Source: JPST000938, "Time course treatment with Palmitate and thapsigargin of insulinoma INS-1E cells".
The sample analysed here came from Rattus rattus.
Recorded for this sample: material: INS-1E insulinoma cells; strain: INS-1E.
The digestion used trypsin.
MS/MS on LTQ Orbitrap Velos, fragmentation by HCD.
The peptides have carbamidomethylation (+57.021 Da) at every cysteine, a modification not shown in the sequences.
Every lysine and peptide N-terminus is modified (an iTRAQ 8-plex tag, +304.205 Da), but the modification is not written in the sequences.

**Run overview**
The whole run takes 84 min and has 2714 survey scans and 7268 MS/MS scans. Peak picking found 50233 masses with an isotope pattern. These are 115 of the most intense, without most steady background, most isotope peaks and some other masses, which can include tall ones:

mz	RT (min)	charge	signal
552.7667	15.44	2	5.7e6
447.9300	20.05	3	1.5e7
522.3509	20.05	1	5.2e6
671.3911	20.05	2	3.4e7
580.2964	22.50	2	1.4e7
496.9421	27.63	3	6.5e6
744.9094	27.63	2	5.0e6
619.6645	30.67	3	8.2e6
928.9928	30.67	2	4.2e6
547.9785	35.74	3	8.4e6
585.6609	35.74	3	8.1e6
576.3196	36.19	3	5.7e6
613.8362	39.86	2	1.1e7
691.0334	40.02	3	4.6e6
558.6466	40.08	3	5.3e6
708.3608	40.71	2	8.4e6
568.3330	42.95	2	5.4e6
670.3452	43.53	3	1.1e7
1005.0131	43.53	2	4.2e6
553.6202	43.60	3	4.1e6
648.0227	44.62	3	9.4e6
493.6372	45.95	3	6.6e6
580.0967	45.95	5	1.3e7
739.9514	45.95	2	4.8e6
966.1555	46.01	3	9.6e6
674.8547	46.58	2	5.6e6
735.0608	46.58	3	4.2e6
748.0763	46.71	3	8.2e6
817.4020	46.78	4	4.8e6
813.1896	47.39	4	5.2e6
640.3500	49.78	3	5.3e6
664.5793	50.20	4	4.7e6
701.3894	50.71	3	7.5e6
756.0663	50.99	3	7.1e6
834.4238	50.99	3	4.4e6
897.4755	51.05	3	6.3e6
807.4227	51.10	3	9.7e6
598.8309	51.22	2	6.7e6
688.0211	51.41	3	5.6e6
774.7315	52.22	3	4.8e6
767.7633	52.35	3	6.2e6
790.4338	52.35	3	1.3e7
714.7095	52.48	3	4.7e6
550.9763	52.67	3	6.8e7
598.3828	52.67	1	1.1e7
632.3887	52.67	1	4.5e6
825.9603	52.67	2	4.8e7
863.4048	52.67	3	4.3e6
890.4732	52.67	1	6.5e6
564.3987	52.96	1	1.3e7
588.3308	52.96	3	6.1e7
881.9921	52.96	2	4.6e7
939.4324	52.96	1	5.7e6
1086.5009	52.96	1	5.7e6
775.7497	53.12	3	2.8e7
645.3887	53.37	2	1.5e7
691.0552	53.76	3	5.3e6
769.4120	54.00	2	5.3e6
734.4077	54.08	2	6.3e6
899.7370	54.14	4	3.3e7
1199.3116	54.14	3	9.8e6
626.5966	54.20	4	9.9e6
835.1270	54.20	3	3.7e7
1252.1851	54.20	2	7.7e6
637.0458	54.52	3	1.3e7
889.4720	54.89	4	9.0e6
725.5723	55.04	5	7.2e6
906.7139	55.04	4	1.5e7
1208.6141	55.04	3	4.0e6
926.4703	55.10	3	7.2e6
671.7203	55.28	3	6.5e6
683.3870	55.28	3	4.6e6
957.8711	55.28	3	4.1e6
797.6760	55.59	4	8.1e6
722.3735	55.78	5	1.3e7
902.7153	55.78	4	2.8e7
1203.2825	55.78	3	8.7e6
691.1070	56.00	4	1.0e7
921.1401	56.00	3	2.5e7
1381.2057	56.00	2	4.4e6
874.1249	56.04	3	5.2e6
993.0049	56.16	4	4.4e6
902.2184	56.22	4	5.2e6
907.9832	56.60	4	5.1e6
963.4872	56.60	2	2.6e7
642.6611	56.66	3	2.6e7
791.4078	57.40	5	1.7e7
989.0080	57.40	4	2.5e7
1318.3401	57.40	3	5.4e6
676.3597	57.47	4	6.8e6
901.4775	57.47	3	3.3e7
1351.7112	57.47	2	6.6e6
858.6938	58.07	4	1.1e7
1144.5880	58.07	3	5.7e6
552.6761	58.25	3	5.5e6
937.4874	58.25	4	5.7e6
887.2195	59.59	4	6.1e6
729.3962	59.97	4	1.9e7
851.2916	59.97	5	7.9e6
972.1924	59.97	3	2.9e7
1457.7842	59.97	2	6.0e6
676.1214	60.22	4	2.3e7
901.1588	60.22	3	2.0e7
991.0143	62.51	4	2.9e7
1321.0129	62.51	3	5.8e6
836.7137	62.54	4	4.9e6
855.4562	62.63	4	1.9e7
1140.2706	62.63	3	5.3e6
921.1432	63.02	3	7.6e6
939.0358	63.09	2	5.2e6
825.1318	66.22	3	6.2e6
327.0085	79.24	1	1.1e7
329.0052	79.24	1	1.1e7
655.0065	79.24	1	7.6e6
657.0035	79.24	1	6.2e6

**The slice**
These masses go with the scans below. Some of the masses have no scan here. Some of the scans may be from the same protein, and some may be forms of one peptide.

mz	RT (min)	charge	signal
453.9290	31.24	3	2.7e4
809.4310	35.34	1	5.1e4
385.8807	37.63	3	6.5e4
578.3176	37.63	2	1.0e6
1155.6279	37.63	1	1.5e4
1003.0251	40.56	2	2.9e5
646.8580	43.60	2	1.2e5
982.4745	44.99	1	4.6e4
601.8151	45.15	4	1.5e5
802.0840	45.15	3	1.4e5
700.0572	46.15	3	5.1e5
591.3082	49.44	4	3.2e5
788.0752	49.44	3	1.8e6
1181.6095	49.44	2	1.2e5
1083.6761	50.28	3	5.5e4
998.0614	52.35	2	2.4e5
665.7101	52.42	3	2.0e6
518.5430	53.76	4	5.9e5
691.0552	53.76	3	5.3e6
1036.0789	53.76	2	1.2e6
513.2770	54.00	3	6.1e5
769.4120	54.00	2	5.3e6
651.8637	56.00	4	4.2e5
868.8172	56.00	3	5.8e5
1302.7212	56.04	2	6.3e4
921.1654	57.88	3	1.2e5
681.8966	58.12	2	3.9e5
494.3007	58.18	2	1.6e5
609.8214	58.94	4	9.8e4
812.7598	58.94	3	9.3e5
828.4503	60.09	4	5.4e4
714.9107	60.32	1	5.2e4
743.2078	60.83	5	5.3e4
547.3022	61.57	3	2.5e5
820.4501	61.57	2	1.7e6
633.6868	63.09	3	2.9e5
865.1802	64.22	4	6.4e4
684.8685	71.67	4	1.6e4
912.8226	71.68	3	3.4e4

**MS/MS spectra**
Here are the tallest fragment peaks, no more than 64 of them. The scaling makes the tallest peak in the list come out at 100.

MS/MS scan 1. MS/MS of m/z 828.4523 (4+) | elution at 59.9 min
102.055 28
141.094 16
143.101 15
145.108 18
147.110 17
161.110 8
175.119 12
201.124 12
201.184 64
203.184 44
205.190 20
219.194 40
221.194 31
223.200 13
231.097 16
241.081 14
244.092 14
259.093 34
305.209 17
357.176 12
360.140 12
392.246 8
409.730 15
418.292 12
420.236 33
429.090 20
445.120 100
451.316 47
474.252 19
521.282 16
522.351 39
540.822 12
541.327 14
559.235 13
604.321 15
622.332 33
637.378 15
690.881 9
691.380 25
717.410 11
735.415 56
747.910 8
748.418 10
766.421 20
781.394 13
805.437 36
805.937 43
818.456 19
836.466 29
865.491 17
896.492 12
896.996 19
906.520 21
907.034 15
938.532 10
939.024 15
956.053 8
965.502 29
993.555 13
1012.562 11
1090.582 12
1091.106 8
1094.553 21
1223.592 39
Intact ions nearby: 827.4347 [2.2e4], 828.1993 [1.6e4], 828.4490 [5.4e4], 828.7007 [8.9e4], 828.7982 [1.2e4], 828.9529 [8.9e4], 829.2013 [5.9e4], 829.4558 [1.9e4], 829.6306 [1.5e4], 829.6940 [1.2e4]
Hits:
#1 SETITEEELVGLM[Oxidation]NKFVEDAK	99%
From: Carbonyl reductase (NADPH) (Cbr1l1, A0A0G2JSV2, Rattus norvegicus)
Fragment ions:
mz,ion
102.055,imm(E)
305.209,tag ion
360.140,int(TEE)
392.246,b1+
451.316,y1+
521.282,b2+
522.351,y2+
604.321,b3-H2O+
622.332,b3+
637.378,y3+
717.410,b4-H2O+
735.415,b4+
748.418,y4-H2O+
766.421,y4+
818.456,b5-H2O+
836.466,b5+
865.491,y5+
906.520,y11-CH4SO++
907.034,y11-CH4SO++ isotope
938.532,y11++
939.024,y11++ isotope
965.502,b6+
1012.562,y6+
1094.553,b7+
1223.592,b8+

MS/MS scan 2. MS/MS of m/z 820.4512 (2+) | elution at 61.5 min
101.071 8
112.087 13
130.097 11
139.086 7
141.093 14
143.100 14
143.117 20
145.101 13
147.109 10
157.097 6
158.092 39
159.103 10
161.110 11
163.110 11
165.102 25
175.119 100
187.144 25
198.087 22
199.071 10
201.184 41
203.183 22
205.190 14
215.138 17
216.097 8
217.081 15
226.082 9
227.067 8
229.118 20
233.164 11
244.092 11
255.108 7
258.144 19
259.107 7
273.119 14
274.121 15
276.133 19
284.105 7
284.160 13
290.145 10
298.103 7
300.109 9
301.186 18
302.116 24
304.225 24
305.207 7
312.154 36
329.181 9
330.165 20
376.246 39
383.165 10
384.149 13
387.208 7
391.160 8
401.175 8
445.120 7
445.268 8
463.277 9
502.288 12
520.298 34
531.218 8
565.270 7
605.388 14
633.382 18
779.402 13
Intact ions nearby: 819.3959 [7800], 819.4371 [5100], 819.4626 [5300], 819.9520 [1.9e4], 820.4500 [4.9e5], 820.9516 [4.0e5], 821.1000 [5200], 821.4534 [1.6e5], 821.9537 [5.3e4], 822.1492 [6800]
Hits:
#1 ASGIIDTLFQDR	99%
From: Clusterin (Q9ERD1, Rattus norvegicus)
Fragment ions:
mz,ion
101.071,imm(Q)
112.087,imm(R-NH3)
158.092,y1-NH3+
175.119,y1+
258.144,int(SGI)
273.119,y2-NH3+
290.145,y2+
305.207,tag ion
312.154,int(IDT-H2O)
330.165,int(IDT)
376.246,b1+
391.160,int(FQD)
401.175,y3-NH3+
445.268,b2-H2O+
463.277,b2+
502.288,b3-H2O+
520.298,b3+
565.270,y4+
605.388,a4+
633.382,b4+
779.402,y6+

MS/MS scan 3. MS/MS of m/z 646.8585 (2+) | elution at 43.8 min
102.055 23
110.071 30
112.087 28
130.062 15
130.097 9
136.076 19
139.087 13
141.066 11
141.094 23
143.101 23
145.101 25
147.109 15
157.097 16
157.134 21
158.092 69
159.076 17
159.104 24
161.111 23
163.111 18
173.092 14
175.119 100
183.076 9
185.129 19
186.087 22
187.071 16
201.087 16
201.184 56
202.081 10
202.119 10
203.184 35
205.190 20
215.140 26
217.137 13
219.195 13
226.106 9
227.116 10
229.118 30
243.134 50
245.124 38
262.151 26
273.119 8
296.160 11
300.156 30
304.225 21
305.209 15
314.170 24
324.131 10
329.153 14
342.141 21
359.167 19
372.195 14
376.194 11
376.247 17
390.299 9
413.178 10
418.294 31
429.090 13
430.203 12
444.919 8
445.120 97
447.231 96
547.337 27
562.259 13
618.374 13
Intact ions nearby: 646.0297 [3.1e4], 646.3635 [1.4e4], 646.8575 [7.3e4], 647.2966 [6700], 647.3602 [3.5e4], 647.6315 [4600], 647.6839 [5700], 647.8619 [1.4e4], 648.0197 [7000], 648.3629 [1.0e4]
Hits:
#1 LEALDANSR	99%
From: Clathrin light chain A (Clta, P08081, Rattus norvegicus)
Fragment ions:
mz,ion
102.055,imm(E)
112.087,imm(R-NH3)
158.092,y1-NH3+
175.119,y1+
245.124,y2-NH3+
262.151,y2+
273.119,y5-NH3++
296.160,int(EAL-H2O)
300.156,int(ALD)
305.209,tag ion
314.170,int(EAL)
359.167,y3-NH3+
376.194,y3+
390.299,a1+
418.294,b1+
430.203,y4-NH3+
447.231,y4+
547.337,b2+
562.259,y5+
618.374,b3+

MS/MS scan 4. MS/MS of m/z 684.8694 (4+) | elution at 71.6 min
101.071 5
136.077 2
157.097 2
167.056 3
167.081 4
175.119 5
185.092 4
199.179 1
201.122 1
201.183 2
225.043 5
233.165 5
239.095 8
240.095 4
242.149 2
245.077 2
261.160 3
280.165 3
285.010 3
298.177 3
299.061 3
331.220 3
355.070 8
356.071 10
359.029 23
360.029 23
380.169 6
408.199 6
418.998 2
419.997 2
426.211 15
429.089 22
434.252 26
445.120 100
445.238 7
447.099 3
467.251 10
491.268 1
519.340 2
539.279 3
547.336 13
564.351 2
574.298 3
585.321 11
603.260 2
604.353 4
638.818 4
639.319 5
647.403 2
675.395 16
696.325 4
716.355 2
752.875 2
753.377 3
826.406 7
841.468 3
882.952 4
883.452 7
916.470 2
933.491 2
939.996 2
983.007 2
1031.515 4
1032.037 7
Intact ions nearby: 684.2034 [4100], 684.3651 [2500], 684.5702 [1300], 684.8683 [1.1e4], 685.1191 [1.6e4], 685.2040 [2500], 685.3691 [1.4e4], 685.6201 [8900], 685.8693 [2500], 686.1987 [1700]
Hits:
#1 ELQPSIIFIDEVDSLLCERR	99%
From: Spastin (Spast, B2RYN7, Rattus norvegicus)
Fragment ions:
mz,ion
101.071,imm(Q)
175.119,y1+
280.165,int(PSI-H2O)
298.177,int(PSI)
331.220,y2+
426.211,y10+++
434.252,b1+
467.251,y7++
519.340,a2+
547.336,b2+
574.298,y9++
603.260,y4-NH3+
638.818,y10++
639.319,y10++ isotope
647.403,a3+
675.395,b3+
696.325,y11++
716.355,y5-NH3+
752.875,y12++
753.377,y12++ isotope
826.406,y13++
841.468,b5-H2O+
882.952,y14++
883.452,y14++ isotope
916.470,y7-NH3+
933.491,y7+
983.007,y16++
1031.515,y17++

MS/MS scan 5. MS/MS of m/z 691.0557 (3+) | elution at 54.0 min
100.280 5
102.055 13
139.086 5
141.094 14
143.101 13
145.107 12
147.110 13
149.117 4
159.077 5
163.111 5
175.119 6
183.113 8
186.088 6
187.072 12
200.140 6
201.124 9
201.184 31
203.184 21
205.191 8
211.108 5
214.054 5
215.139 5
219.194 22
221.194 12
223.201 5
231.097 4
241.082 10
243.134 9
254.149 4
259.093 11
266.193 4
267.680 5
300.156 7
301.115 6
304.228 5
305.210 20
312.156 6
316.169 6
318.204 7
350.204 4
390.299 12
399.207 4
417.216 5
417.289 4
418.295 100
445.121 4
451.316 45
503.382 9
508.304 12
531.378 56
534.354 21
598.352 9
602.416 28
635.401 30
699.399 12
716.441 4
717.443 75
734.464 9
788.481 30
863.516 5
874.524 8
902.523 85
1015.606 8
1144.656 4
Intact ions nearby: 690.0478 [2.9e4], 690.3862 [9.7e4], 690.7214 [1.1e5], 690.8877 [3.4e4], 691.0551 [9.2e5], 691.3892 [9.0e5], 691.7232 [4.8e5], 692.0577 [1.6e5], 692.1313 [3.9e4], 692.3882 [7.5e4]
Hits:
#1 LLADANLEEVTM[Oxidation]K	99%
From: Protein DEK (Dek, Q6AXS3, Rattus norvegicus)
Fragment ions:
mz,ion
102.055,imm(E)
159.077,int(AD-CO)
183.113,int(VT-H2O)
186.088,int(AN)
187.072,int(AD)
201.124,int(VT)
215.139,int(LE-CO)
231.097,int(EE-CO)
241.082,int(EE-H2O)
243.134,int(LE)
259.093,int(EE)
300.156,int(LAD)
301.115,int(DAN)
305.210,tag ion
318.204,y3-CH4SO++
350.204,y3++
390.299,a1+
418.295,b1+
451.316,y1+
503.382,a2+
531.378,b2+
534.354,y2-CH4SO+
598.352,y2+
602.416,b3+
635.401,y3-CH4SO+
699.399,y3+
717.443,b4+
734.464,y4-CH4SO+
788.481,b5+
863.516,y5-CH4SO+
874.524,a6+
902.523,b6+
1015.606,b7+
1144.656,b8+

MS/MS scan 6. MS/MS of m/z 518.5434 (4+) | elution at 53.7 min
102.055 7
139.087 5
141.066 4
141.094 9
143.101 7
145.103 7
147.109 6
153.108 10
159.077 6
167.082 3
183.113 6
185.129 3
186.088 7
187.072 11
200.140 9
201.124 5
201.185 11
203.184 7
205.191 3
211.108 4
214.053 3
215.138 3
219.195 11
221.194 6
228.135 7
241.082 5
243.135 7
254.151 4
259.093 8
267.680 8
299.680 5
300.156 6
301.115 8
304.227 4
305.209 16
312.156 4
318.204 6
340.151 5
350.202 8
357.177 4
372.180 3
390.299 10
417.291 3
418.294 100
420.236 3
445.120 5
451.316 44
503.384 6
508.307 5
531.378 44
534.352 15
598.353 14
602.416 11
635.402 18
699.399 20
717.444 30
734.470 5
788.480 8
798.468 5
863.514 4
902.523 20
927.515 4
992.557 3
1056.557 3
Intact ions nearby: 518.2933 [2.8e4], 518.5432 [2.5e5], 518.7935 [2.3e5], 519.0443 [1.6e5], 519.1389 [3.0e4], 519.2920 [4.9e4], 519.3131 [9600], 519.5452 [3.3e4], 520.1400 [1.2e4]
The same neutral mass as scan 5, at another charge and at about the same time. The peaks in common include scan 5's b3+, b4+, b5+, b6+, y1+, y2+, y3+ and y3++.
Hits:
#1 LLADANLEEVTM[Oxidation]K	99%
From: Protein DEK (Dek, Q6AXS3, Rattus norvegicus)
Fragment ions:
mz,ion
102.055,imm(E)
159.077,int(AD-CO)
183.113,int(VT-H2O)
185.129,int(LA)
186.088,int(AN)
187.072,int(AD)
200.140,int(NL-CO)
201.124,int(VT)
215.138,int(LE-CO)
228.135,int(NL)
241.082,int(EE-H2O)
243.135,int(LE)
259.093,int(EE)
267.680,y2-CH4SO++
299.680,y2++
300.156,int(LAD)
301.115,int(DAN)
305.209,tag ion
318.204,y3-CH4SO++
350.202,y3++
357.177,int(NLE)
372.180,int(LEE)
390.299,a1+
418.294,b1+
451.316,y1+
503.384,a2+
531.378,b2+
534.352,y2-CH4SO+
598.353,y2+
602.416,b3+
635.402,y3-CH4SO+
699.399,y3+
717.444,b4+
734.470,y4-CH4SO+
788.480,b5+
798.468,y4+
863.514,y5-CH4SO+
902.523,b6+
927.515,y5+
992.557,y6-CH4SO+
1056.557,y6+

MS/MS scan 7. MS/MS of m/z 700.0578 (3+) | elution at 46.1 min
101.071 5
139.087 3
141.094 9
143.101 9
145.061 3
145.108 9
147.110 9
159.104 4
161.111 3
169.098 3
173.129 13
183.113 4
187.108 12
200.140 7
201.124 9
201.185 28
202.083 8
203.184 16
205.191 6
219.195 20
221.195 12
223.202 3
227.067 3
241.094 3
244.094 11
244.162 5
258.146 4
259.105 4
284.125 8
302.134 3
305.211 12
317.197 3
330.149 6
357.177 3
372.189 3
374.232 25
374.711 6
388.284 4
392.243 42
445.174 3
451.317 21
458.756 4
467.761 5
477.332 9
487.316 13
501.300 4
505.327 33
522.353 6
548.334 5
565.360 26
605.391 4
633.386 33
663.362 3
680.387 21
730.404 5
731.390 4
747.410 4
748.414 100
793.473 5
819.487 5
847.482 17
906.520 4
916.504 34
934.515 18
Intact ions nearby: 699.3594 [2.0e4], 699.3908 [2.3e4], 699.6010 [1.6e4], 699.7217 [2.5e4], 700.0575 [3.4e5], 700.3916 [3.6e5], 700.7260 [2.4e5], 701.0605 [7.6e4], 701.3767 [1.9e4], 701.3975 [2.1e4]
Hits:
#1 SLQDVSLGSNLDNK	99%
From: Kinesin family member 20B (Kif20b, A0A8I6AFD4, Rattus norvegicus)
Fragment ions:
mz,ion
101.071,imm(Q)
145.061,int(GS)
169.098,int(VS-H2O)
173.129,int(SL-CO)
183.113,int(SL-H2O)
187.108,int(VS)
201.124,int(SL)
202.083,int(SN)
241.094,int(GSN-H2O)
244.094,int(QD)
258.146,int(SLG)
259.105,int(GSN)
284.125,int(DVS-H2O)
302.134,int(DVS)
305.211,tag ion
357.177,int(LQD)
372.189,int(LGSN)
392.243,b1+
451.317,y1+
477.332,a2+
487.316,b2-H2O+
505.327,b2+
548.334,y2-NH3+
565.360,y2+
605.391,a3+
633.386,b3+
663.362,y3-NH3+
680.387,y3+
730.404,b4-H2O+
731.390,b4-NH3+
748.414,b4+
793.473,y4+
819.487,a5+
847.482,b5+
906.520,a6+
916.504,b6-H2O+
934.515,b6+

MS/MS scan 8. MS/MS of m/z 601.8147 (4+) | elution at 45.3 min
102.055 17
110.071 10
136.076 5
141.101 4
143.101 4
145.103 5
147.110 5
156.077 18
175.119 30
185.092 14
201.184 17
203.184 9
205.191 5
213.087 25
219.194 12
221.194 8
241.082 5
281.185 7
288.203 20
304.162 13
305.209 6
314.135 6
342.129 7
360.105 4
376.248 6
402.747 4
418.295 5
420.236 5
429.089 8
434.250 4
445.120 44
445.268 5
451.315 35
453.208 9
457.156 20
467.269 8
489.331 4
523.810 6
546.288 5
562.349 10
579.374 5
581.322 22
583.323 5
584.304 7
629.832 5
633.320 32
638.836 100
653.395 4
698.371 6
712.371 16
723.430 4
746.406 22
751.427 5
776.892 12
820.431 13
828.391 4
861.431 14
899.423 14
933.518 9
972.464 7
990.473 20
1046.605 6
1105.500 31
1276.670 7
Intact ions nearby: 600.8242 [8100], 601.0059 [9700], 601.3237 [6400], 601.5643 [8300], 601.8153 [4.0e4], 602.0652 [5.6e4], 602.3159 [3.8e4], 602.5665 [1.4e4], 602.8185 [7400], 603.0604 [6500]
Hits:
#1 TRLEELDDFEEGSQK	99%
From: VPS35 endosomal protein-sorting factor-like (Vps35l, Q5XI83, Rattus norvegicus)
Fragment ions:
mz,ion
102.055,imm(E)
305.209,tag ion
402.747,b4++
451.315,y1+
467.269,b5++
523.810,b6++
579.374,y2+
581.322,b7++
629.832,b8-H2O++
638.836,b8++
712.371,b9++
723.430,y4+
776.892,b10++
933.518,b5+
1046.605,b6+
1276.670,b8+

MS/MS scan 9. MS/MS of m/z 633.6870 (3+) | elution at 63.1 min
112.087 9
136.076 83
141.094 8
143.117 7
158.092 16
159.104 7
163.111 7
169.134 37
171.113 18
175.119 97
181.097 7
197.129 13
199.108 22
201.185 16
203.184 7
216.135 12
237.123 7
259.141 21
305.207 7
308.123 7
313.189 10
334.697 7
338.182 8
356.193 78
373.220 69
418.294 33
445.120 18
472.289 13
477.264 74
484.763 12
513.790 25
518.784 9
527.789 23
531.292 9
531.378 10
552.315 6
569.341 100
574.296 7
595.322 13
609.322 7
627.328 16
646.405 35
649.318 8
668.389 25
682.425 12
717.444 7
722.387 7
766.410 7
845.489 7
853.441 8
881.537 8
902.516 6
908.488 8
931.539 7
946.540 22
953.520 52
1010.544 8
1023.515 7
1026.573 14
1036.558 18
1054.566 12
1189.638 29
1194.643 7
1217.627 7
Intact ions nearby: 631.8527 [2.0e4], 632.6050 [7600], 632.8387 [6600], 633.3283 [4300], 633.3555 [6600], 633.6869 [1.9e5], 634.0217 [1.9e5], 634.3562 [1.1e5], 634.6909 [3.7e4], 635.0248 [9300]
Hits: unidentified

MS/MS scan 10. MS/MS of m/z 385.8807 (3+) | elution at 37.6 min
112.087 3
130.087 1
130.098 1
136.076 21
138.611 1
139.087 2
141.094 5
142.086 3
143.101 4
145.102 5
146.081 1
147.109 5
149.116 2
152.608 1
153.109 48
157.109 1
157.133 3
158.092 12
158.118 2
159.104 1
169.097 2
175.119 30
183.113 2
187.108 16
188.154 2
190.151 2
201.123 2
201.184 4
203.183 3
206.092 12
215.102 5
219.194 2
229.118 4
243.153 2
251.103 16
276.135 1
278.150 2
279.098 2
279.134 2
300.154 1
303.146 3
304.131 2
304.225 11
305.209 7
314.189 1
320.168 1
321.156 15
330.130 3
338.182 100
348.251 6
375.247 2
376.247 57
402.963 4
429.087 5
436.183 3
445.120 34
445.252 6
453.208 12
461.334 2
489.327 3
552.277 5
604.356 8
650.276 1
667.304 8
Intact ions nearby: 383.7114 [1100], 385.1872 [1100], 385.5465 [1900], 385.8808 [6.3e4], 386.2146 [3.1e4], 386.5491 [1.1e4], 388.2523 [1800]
Hits:
#1 ALDVDYR	99%
From: Crooked neck-like protein 1 (Crnkl1, P63155, Rattus norvegicus)
Fragment ions:
mz,ion
112.087,imm(R-NH3)
136.076,imm(Y)
157.109,y1-H2O+
158.092,y1-NH3+
175.119,y1+
187.108,int(DV-CO)
201.123,int(LD-CO)
215.102,int(DV)
229.118,int(LD)
251.103,int(DY-CO)
279.098,int(DY)
305.209,tag ion
320.168,y2-H2O+
321.156,y2-NH3+
330.130,int(DVD)
338.182,y2+
348.251,a1+
376.247,b1+
436.183,y3-NH3+
453.208,y3+
461.334,a2+
552.277,y4+
604.356,b3+
650.276,y5-NH3+
667.304,y5+

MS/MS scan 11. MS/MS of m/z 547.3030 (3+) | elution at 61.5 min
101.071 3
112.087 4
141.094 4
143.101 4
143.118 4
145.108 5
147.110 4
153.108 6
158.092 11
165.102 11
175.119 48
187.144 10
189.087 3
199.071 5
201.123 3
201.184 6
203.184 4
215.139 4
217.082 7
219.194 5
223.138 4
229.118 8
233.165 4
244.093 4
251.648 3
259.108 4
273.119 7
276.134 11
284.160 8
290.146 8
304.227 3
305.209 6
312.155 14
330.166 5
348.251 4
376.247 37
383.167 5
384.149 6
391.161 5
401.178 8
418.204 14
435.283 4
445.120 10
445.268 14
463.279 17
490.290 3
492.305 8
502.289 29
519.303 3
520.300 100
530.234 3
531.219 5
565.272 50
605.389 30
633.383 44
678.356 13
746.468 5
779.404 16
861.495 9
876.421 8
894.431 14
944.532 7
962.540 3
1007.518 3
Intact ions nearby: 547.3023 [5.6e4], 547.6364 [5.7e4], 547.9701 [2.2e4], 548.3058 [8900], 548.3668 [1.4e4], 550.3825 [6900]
Same neutral mass as scan 2, at another charge and at about the same time. Recurring here: that scan's b1+, b2+, b3+, b4+, y1+, y2+, y4+ and y6+.
Hits:
#1 ASGIIDTLFQDR	99%
From: Clusterin (Q9ERD1, Rattus norvegicus)
Fragment ions:
mz,ion
101.071,imm(Q)
112.087,imm(R-NH3)
158.092,y1-NH3+
175.119,y1+
187.144,int(TL-CO)
189.087,int(DT-CO)
199.071,int(DT-H2O)
201.123,int(ID-CO)
215.139,int(TL)
217.082,int(DT)
229.118,int(ID)
244.093,int(QD)
273.119,y2-NH3+
276.134,int(FQ)
290.146,y2+
305.209,tag ion
312.155,int(IDT-H2O)
330.166,int(IDT)
348.251,a1+
376.247,b1+
391.161,int(FQD)
401.178,y3-NH3+
418.204,y3+
435.283,a2+
445.268,b2-H2O+
463.279,b2+
492.305,a3+
502.289,b3-H2O+
520.300,b3+
565.272,y4+
605.389,a4+
633.383,b4+
678.356,y5+
746.468,b5+
779.404,y6+
861.495,b6+
876.421,y7-H2O+
894.431,y7+
944.532,b7-H2O+
962.540,b7+
1007.518,y8+

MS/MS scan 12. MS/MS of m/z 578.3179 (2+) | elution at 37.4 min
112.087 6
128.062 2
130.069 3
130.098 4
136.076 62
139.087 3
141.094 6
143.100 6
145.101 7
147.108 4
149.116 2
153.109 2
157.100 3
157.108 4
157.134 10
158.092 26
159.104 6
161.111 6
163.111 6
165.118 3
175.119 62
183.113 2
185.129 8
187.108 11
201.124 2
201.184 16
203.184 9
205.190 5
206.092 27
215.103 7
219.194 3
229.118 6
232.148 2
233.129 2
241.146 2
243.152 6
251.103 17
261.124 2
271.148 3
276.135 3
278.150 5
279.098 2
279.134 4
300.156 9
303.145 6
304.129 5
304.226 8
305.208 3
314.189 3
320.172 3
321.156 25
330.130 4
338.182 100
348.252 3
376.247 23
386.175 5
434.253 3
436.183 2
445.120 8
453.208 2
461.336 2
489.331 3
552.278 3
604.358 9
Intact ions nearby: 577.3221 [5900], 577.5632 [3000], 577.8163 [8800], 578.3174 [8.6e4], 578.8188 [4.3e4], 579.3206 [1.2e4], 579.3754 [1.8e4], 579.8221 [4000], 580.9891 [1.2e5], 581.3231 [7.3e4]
The same neutral mass as scan 10, at another charge and at about the same time. Shared peaks include scan 10's b1+, b3+, y1+, y2+, y3+ and y4+.
Hits:
#1 ALDVDYR	99%
From: Crooked neck-like protein 1 (Crnkl1, P63155, Rattus norvegicus)
Fragment ions:
mz,ion
112.087,imm(R-NH3)
136.076,imm(Y)
157.108,y1-H2O+
158.092,y1-NH3+
175.119,y1+
187.108,int(DV-CO)
201.124,int(LD-CO)
215.103,int(DV)
229.118,int(LD)
251.103,int(DY-CO)
279.098,int(DY)
305.208,tag ion
320.172,y2-H2O+
321.156,y2-NH3+
330.130,int(DVD)
338.182,y2+
348.252,a1+
376.247,b1+
436.183,y3-NH3+
453.208,y3+
461.336,a2+
489.331,b2+
552.278,y4+
604.358,b3+

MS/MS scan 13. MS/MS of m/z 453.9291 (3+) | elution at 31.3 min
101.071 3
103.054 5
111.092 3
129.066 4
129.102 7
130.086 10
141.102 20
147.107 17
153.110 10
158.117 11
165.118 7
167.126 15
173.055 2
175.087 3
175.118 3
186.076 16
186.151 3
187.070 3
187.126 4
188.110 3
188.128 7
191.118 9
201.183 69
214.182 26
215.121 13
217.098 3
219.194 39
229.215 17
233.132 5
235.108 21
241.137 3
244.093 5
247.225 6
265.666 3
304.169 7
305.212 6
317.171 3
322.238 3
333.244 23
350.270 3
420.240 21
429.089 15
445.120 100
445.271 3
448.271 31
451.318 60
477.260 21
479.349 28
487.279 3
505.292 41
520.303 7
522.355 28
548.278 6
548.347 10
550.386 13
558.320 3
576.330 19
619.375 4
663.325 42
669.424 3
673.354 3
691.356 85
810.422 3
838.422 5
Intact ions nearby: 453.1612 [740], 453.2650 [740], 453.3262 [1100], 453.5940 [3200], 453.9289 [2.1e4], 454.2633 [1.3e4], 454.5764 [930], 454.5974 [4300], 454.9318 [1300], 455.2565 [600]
Hits: none found

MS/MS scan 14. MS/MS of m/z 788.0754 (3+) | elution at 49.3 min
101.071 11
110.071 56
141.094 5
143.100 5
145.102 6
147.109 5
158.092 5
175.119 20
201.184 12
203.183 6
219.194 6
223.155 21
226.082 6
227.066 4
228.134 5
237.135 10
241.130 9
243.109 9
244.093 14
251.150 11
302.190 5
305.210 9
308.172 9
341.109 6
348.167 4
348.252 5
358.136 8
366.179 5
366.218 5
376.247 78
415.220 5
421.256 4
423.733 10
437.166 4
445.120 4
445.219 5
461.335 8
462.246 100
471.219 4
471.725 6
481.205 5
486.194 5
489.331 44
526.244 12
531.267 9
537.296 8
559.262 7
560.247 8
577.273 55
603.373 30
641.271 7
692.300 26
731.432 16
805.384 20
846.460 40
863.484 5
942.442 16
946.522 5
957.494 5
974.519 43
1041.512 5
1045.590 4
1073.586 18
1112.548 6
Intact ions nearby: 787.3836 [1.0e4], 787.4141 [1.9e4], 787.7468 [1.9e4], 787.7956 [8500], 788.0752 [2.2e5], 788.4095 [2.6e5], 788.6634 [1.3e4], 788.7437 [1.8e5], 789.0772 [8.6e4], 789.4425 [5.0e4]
Hits:
#1 ALNQDQVIAVHIDN[Deamidated]GFM[Oxidation]R	90%
From: GMP synthase [glutamine-hydrolyzing] (Gmps, Q4V7C6, Rattus norvegicus)
Fragment ions:
mz,ion
101.071,imm(Q)
110.071,imm(H)
158.092,y1-NH3+
175.119,y1+
223.155,int(HI-CO)
228.134,int(LN)
237.135,int(VH)
243.109,int(NQ)
244.093,int(QD)
251.150,int(HI)
305.210,tag ion
308.172,int(AVH)
348.252,a1+
358.136,int(NQD)
366.179,int(HID)
376.247,b1+
421.256,int(IAVH)
461.335,a2+
462.246,y4-CH4SO+
471.219,int(LNQD)
481.205,int(HIDN[Deamidated])
486.194,int(NQDQ)
489.331,b2+
526.244,y4+
577.273,y5-CH4SO+
603.373,b3+
641.271,y5+
692.300,y6-CH4SO+
731.432,b4+
805.384,y7-CH4SO+
846.460,b5+
942.442,y8-CH4SO+
946.522,a6+
957.494,b6-NH3+
974.519,b6+
1041.512,y9-CH4SO+
1045.590,a7+
1073.586,b7+
1112.548,y10-CH4SO+

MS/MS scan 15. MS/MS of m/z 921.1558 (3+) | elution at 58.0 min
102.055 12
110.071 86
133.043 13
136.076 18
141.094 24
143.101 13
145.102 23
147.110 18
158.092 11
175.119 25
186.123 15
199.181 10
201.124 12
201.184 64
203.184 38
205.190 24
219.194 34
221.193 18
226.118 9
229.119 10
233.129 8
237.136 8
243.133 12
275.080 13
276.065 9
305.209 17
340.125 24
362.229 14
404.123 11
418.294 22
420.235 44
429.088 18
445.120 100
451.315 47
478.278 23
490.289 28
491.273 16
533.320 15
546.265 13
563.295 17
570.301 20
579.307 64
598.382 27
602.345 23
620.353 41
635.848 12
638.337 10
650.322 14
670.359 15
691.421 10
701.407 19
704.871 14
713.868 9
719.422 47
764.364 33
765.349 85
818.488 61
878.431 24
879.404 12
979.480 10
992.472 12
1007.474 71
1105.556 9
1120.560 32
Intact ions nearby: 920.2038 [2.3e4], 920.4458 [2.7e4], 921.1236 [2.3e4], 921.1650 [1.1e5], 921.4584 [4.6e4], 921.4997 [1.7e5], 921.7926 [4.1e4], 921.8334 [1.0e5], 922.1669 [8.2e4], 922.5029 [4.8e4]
Hits:
#1 DLSVVHSDLSSIVILDNSPGAYR	99%
From: CTD nuclear envelope phosphatase 1 (Ctdnep1, Q3B7T6, Rattus norvegicus)
Fragment ions:
mz,ion
110.071,imm(H)
136.076,imm(Y)
158.092,y1-NH3+
175.119,y1+
226.118,int(PGA)
305.209,tag ion
340.125,int(HSD)
420.235,b1+
478.278,b6++
533.320,b2+
546.265,y5-NH3+
563.295,y5+
570.301,b8-H2O++
579.307,b8++
602.345,b3-H2O+
620.353,b3+
635.848,b9++
650.322,y6+
670.359,b10-H2O++
691.421,a4+
701.407,b4-H2O+
713.868,b11-H2O++
719.422,b4+
764.364,y7+
818.488,b5+
992.472,y9+
1105.556,y10+

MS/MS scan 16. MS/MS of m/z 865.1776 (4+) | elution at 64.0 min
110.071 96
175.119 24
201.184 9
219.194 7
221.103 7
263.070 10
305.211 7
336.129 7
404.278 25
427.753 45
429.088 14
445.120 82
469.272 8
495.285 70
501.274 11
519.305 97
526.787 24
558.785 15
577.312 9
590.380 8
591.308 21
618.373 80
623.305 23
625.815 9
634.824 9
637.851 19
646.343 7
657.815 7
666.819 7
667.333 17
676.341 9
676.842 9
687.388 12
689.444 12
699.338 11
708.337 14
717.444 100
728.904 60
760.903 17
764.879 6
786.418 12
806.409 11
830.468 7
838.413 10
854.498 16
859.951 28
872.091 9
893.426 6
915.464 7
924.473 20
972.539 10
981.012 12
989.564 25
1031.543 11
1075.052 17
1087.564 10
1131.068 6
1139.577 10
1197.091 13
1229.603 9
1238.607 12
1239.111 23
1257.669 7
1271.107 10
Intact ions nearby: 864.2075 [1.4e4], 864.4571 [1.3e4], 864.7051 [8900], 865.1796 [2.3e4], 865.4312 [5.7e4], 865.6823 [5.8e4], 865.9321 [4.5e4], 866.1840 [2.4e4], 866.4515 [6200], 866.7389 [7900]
Hits:
#1 VDVVHM[Oxidation]DESTLEFDM[Oxidation]VGIDAAIANAFRR	99%
From: DNA-directed RNA polymerases I and III subunit RPAC1 (Polr1c, A6JIS7, Rattus norvegicus)
Fragment ions:
mz,ion
110.071,imm(H)
175.119,y1+
263.070,int(M[Oxidation]D)
305.211,tag ion
404.278,b1+
427.753,b5++
495.285,y9++
501.274,b6++
519.305,b2+
558.785,b7++
590.380,a3+
618.373,b3+
623.305,b8++
637.851,y12++
646.343,y5-NH3+
657.815,b9-H2O++
666.819,b9++
687.388,y13++
689.444,a4+
708.337,b10-H2O++
717.444,b4+
728.904,y14-CH4SO++
760.903,y14++
764.879,b11-H2O++
830.468,y7-NH3+
838.413,b12++
854.498,b5+
972.539,y9-NH3+
989.564,y9+
1087.564,y10-NH3+
1257.669,y12-NH3+

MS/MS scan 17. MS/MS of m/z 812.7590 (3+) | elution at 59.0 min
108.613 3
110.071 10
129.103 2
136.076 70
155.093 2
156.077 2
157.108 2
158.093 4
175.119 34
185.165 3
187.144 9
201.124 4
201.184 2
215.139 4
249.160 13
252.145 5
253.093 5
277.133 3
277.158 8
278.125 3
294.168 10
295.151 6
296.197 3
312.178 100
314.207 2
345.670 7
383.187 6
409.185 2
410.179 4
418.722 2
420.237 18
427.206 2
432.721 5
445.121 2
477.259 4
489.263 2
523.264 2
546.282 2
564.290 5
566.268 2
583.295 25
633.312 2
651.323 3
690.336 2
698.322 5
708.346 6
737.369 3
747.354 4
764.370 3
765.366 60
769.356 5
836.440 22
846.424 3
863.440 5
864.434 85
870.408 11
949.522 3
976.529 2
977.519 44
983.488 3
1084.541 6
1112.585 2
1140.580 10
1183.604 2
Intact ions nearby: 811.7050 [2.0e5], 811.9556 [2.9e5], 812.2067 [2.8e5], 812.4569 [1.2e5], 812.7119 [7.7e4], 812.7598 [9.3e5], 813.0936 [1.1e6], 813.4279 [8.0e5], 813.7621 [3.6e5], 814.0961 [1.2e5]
Hits:
#1 DGSSGGVIYLVTITADGVDHR	99%
From: Proteasome subunit beta type-9 (Psmb9, P28077, Rattus norvegicus)
Fragment ions:
mz,ion
110.071,imm(H)
136.076,imm(Y)
157.108,y1-H2O+
158.093,y1-NH3+
175.119,y1+
187.144,int(TI-CO)
201.124,int(VT)
215.139,int(TI)
249.160,int(IY-CO)
253.093,int(DH)
277.158,int(IY)
294.168,y2-H2O+
295.151,y2-NH3+
296.197,int(LVT-H2O)
312.178,y2+
314.207,int(LVT)
409.185,int(GVDH)
410.179,y3-NH3+
420.237,b1+
427.206,y3+
477.259,b2+
546.282,b3-H2O+
564.290,b3+
566.268,y5-NH3+
583.295,y5+
633.312,b4-H2O+
651.323,b4+
690.336,b5-H2O+
698.322,y6+
708.346,b5+
737.369,a6+
747.354,b6-H2O+
765.366,b6+
769.356,y7+
836.440,a7+
846.424,b7-H2O+
864.434,b7+
870.408,y8+
949.522,a8+
977.519,b8+
983.488,y9+
1084.541,y10+
1112.585,a9+
1140.580,b9+
1183.604,y11+

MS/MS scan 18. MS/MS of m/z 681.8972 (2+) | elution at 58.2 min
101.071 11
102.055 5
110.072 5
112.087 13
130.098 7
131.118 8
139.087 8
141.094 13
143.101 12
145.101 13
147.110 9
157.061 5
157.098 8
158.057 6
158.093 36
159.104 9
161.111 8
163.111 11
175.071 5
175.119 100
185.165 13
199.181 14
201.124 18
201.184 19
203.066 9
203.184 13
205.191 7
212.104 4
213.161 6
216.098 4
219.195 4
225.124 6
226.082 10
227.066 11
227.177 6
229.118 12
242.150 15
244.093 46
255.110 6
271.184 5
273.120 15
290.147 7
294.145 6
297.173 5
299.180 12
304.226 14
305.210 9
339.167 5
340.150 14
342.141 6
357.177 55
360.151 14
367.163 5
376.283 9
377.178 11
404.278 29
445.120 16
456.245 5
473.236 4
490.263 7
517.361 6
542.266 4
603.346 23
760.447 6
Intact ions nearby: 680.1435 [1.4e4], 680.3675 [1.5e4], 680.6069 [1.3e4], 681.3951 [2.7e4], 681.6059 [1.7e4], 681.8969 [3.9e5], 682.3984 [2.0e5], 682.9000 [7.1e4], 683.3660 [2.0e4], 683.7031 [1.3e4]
Hits:
#1 VLQDLLSDR	99%
From: Myomegalin (Pde4dip, Q9WUJ3, Rattus norvegicus)
Fragment ions:
mz,ion
101.071,imm(Q)
112.087,imm(R-NH3)
158.093,y1-NH3+
175.119,y1+
273.120,y2-NH3+
290.147,y2+
305.210,tag ion
357.177,int(LQD)
360.151,y3-NH3+
376.283,a1+
377.178,y3+
404.278,b1+
473.236,y4-NH3+
490.263,y4+
517.361,b2+
603.346,y5+
760.447,b4+

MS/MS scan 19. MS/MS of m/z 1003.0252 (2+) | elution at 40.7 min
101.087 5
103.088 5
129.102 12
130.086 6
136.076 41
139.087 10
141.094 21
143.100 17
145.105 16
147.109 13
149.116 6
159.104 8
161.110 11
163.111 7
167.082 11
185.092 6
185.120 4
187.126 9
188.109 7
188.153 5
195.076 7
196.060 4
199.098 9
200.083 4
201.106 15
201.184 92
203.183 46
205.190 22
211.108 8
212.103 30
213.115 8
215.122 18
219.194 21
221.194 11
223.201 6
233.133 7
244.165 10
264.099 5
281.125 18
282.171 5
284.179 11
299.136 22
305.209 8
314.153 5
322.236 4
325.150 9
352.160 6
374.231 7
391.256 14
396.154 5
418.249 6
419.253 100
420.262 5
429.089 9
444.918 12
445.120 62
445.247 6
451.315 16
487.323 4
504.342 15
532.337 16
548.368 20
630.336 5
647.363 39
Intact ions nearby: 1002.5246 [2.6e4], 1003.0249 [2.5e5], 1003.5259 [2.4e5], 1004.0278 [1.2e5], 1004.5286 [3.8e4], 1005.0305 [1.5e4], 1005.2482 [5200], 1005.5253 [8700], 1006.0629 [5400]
Hits: no confident match

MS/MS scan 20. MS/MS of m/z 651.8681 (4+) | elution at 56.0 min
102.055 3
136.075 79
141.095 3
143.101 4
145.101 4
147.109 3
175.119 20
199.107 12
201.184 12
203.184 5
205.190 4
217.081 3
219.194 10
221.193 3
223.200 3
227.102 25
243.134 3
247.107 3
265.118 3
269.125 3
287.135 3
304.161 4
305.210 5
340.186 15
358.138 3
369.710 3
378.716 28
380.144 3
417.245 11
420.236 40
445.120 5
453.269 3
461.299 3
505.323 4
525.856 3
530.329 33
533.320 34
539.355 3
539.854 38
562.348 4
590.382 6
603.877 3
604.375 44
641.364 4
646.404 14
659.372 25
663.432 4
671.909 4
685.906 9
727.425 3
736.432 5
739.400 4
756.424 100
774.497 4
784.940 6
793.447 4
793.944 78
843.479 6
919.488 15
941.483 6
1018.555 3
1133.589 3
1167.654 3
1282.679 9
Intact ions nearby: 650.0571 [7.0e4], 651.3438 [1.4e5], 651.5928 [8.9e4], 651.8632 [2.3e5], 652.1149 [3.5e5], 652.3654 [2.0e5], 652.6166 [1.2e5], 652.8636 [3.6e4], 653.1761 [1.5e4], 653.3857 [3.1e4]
Hits:
#1 DIIKEYTDVYPEIIER	90%
From: Melanoma-associated antigen D1 (Maged2, A0A0G2K8U1, Rattus norvegicus)
Fragment ions:
mz,ion
102.055,imm(E)
136.075,imm(Y)
175.119,y1+
199.107,int(PE-CO)
217.081,int(TD)
227.102,int(PE)
243.134,int(EI)
247.107,int(YT-H2O)
265.118,int(YT)
287.135,y2-NH3+
304.161,y2+
305.210,tag ion
340.186,int(PEI)
369.710,y6-H2O++
378.716,y6++
380.144,int(YTD)
417.245,y3+
420.236,b1+
453.269,int(PEII)
505.323,a2+
530.329,y4+
533.320,b2+
539.854,b4++
562.348,int(KE)
604.375,b5++
641.364,y5-H2O+
646.404,b3+
659.372,y5+
685.906,b6++
727.425,b7-H2O++
736.432,b7++
739.400,y6-NH3+
756.424,y6+
784.940,b8-H2O++
793.944,b8++
843.479,b9++
919.488,y7+
1018.555,y8+
1133.589,y9+

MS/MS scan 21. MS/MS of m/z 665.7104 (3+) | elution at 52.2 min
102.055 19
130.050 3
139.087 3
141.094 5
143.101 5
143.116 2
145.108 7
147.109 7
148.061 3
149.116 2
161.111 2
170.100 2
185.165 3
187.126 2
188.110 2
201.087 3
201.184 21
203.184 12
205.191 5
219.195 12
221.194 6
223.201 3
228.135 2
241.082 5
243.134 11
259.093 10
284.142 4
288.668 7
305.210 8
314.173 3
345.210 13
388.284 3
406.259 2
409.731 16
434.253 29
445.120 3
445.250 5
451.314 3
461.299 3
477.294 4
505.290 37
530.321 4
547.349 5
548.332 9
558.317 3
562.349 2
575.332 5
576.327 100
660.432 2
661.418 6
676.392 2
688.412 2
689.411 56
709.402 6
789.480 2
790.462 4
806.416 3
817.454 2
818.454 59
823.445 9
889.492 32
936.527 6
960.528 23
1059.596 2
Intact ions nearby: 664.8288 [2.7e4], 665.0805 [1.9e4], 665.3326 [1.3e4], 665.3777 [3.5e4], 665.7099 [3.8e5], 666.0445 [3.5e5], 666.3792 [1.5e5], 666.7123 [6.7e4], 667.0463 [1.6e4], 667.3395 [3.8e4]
Hits:
#1 EAALEAAVLNKEE	99%
From: Family with sequence similarity 120 member A (Fam120a, D4AB03, Rattus norvegicus)
Fragment ions:
mz,ion
102.055,imm(E)
130.050,y1-H2O+
148.061,y1+
201.087,int(EA)
228.135,int(LN)
243.134,int(LE)
259.093,y2-H2O+
305.210,tag ion
314.173,int(ALE)
406.259,a1+
434.253,b1+
477.294,a2+
505.290,b2+
547.349,int(NK)
548.332,a3+
558.317,b3-H2O+
562.349,int(KE)
576.327,b3+
660.432,int(LNK)
661.418,a4+
676.392,int(NKE)
689.411,b4+
709.402,y3+
789.480,int(LNKE)
790.462,a5+
806.416,y4-NH3+
818.454,b5+
823.445,y4+
889.492,b6+
936.527,y5+
960.528,b7+
1059.596,b8+

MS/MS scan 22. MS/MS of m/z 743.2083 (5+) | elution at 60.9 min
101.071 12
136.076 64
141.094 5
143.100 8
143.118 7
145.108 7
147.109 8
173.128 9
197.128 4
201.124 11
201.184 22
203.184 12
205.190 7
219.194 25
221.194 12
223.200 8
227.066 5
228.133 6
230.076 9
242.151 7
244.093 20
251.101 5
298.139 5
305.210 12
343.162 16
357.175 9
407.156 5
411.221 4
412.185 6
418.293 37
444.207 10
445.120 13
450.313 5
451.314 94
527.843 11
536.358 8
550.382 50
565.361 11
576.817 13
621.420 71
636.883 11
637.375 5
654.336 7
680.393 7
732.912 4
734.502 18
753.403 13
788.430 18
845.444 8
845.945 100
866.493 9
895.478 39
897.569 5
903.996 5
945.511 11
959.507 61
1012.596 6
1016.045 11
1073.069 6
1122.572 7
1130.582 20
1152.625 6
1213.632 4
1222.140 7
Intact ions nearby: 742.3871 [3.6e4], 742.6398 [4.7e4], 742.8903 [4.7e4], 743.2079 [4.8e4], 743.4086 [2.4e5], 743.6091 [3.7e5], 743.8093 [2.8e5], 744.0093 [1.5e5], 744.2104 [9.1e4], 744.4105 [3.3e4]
Hits: none found

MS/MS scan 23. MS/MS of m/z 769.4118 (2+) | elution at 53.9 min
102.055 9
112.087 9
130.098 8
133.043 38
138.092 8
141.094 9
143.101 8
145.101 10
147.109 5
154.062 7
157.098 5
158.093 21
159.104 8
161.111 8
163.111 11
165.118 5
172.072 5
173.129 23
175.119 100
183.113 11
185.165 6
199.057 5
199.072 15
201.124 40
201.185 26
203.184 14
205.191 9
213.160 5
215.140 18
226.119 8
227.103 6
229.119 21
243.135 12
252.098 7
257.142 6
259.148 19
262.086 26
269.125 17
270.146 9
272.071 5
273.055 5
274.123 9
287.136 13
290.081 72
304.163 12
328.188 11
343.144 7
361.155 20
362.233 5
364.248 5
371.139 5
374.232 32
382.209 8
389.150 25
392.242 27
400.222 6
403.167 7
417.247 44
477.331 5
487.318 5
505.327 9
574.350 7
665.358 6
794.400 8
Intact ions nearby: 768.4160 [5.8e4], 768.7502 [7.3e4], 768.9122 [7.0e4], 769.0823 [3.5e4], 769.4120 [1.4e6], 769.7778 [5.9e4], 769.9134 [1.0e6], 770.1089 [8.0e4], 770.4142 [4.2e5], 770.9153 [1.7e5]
Hits:
#1 SICEVLDLER	99%
From: Protein DEK (Dek, Q6AXS3, Rattus norvegicus)
Fragment ions:
mz,ion
102.055,imm(E)
112.087,imm(R-NH3)
133.043,imm(C(cam))
158.093,y1-NH3+
175.119,y1+
287.136,y2-NH3+
304.163,y2+
328.188,int(VLD)
364.248,a1+
371.139,int(CEV-H2O)
389.150,int(CEV)
392.242,b1+
400.222,y3-NH3+
403.167,int(ICE)
417.247,y3+
477.331,a2+
487.318,b2-H2O+
505.327,b2+
665.358,b3+
794.400,b4+

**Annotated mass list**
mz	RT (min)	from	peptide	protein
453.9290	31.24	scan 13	unknown	-
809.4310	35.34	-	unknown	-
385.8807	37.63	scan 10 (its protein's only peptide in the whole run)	ALDVDYR	Crnkl1 (rests on one peptide)
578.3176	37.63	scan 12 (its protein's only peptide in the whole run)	ALDVDYR	Crnkl1 (rests on one peptide)
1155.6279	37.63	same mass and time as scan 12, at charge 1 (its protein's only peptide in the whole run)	ALDVDYR	Crnkl1 (rests on one peptide)
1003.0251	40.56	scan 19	unknown	-
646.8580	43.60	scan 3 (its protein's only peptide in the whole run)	LEALDANSR	Clta (rests on one peptide)
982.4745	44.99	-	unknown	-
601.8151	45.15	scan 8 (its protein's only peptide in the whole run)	TRLEELDDFEEGSQK	Vps35l (rests on one peptide)
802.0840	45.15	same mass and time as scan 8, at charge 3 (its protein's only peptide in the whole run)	TRLEELDDFEEGSQK	Vps35l (rests on one peptide)
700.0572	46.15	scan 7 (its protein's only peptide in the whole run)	SLQDVSLGSNLDNK	Kif20b (rests on one peptide)
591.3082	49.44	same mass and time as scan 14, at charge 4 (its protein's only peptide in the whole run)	ALNQDQVIAVHIDN[Deamidated]GFM[Oxidation]R	Gmps (rests on one peptide)
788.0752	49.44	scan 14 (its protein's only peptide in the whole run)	ALNQDQVIAVHIDN[Deamidated]GFM[Oxidation]R	Gmps (rests on one peptide)
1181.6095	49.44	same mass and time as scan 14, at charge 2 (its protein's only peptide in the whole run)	ALNQDQVIAVHIDN[Deamidated]GFM[Oxidation]R	Gmps (rests on one peptide)
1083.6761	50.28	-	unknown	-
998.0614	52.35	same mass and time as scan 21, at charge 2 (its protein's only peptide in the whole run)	EAALEAAVLNKEE	Fam120a (rests on one peptide)
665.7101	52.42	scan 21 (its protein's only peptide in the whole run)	EAALEAAVLNKEE	Fam120a (rests on one peptide)
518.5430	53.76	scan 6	LLADANLEEVTM[Oxidation]K	Dek
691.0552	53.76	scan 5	LLADANLEEVTM[Oxidation]K	Dek
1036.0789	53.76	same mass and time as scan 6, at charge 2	LLADANLEEVTM[Oxidation]K	Dek
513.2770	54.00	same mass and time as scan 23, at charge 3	SICEVLDLER	Dek
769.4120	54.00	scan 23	SICEVLDLER	Dek
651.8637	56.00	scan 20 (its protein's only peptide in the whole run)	DIIKEYTDVYPEIIER	Maged2 (rests on one peptide)
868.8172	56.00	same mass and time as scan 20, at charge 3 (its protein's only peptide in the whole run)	DIIKEYTDVYPEIIER	Maged2 (rests on one peptide)
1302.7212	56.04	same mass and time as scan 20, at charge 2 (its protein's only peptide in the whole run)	DIIKEYTDVYPEIIER	Maged2 (rests on one peptide)
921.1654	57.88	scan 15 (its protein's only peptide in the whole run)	DLSVVHSDLSSIVILDNSPGAYR	Ctdnep1 (rests on one peptide)
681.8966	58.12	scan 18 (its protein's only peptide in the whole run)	VLQDLLSDR	Pde4dip (rests on one peptide)
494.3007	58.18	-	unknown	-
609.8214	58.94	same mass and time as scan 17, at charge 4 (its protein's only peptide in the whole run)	DGSSGGVIYLVTITADGVDHR	Psmb9 (rests on one peptide)
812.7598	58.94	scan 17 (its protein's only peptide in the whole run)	DGSSGGVIYLVTITADGVDHR	Psmb9 (rests on one peptide)
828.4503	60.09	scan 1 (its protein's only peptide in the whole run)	SETITEEELVGLM[Oxidation]NKFVEDAK	Cbr1l1 (rests on one peptide)
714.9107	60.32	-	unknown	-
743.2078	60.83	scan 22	unknown	-
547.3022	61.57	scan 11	ASGIIDTLFQDR	Clusterin (Q9ERD1)
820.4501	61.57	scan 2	ASGIIDTLFQDR	Clusterin (Q9ERD1)
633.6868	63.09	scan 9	unknown	-
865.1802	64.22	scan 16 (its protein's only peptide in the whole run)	VDVVHM[Oxidation]DESTLEFDM[Oxidation]VGIDAAIANAFRR	Polr1c (rests on one peptide)
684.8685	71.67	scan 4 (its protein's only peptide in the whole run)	ELQPSIIFIDEVDSLLCERR	Spast (rests on one peptide)
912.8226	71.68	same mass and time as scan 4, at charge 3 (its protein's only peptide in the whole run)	ELQPSIIFIDEVDSLLCERR	Spast (rests on one peptide)

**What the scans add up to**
- Scans 5, 6 and 23: 2 peptides of Protein DEK (Dek, Q6AXS3, Rattus norvegicus). These scans cover residues 161-170 and 335-347 of its 378 residues.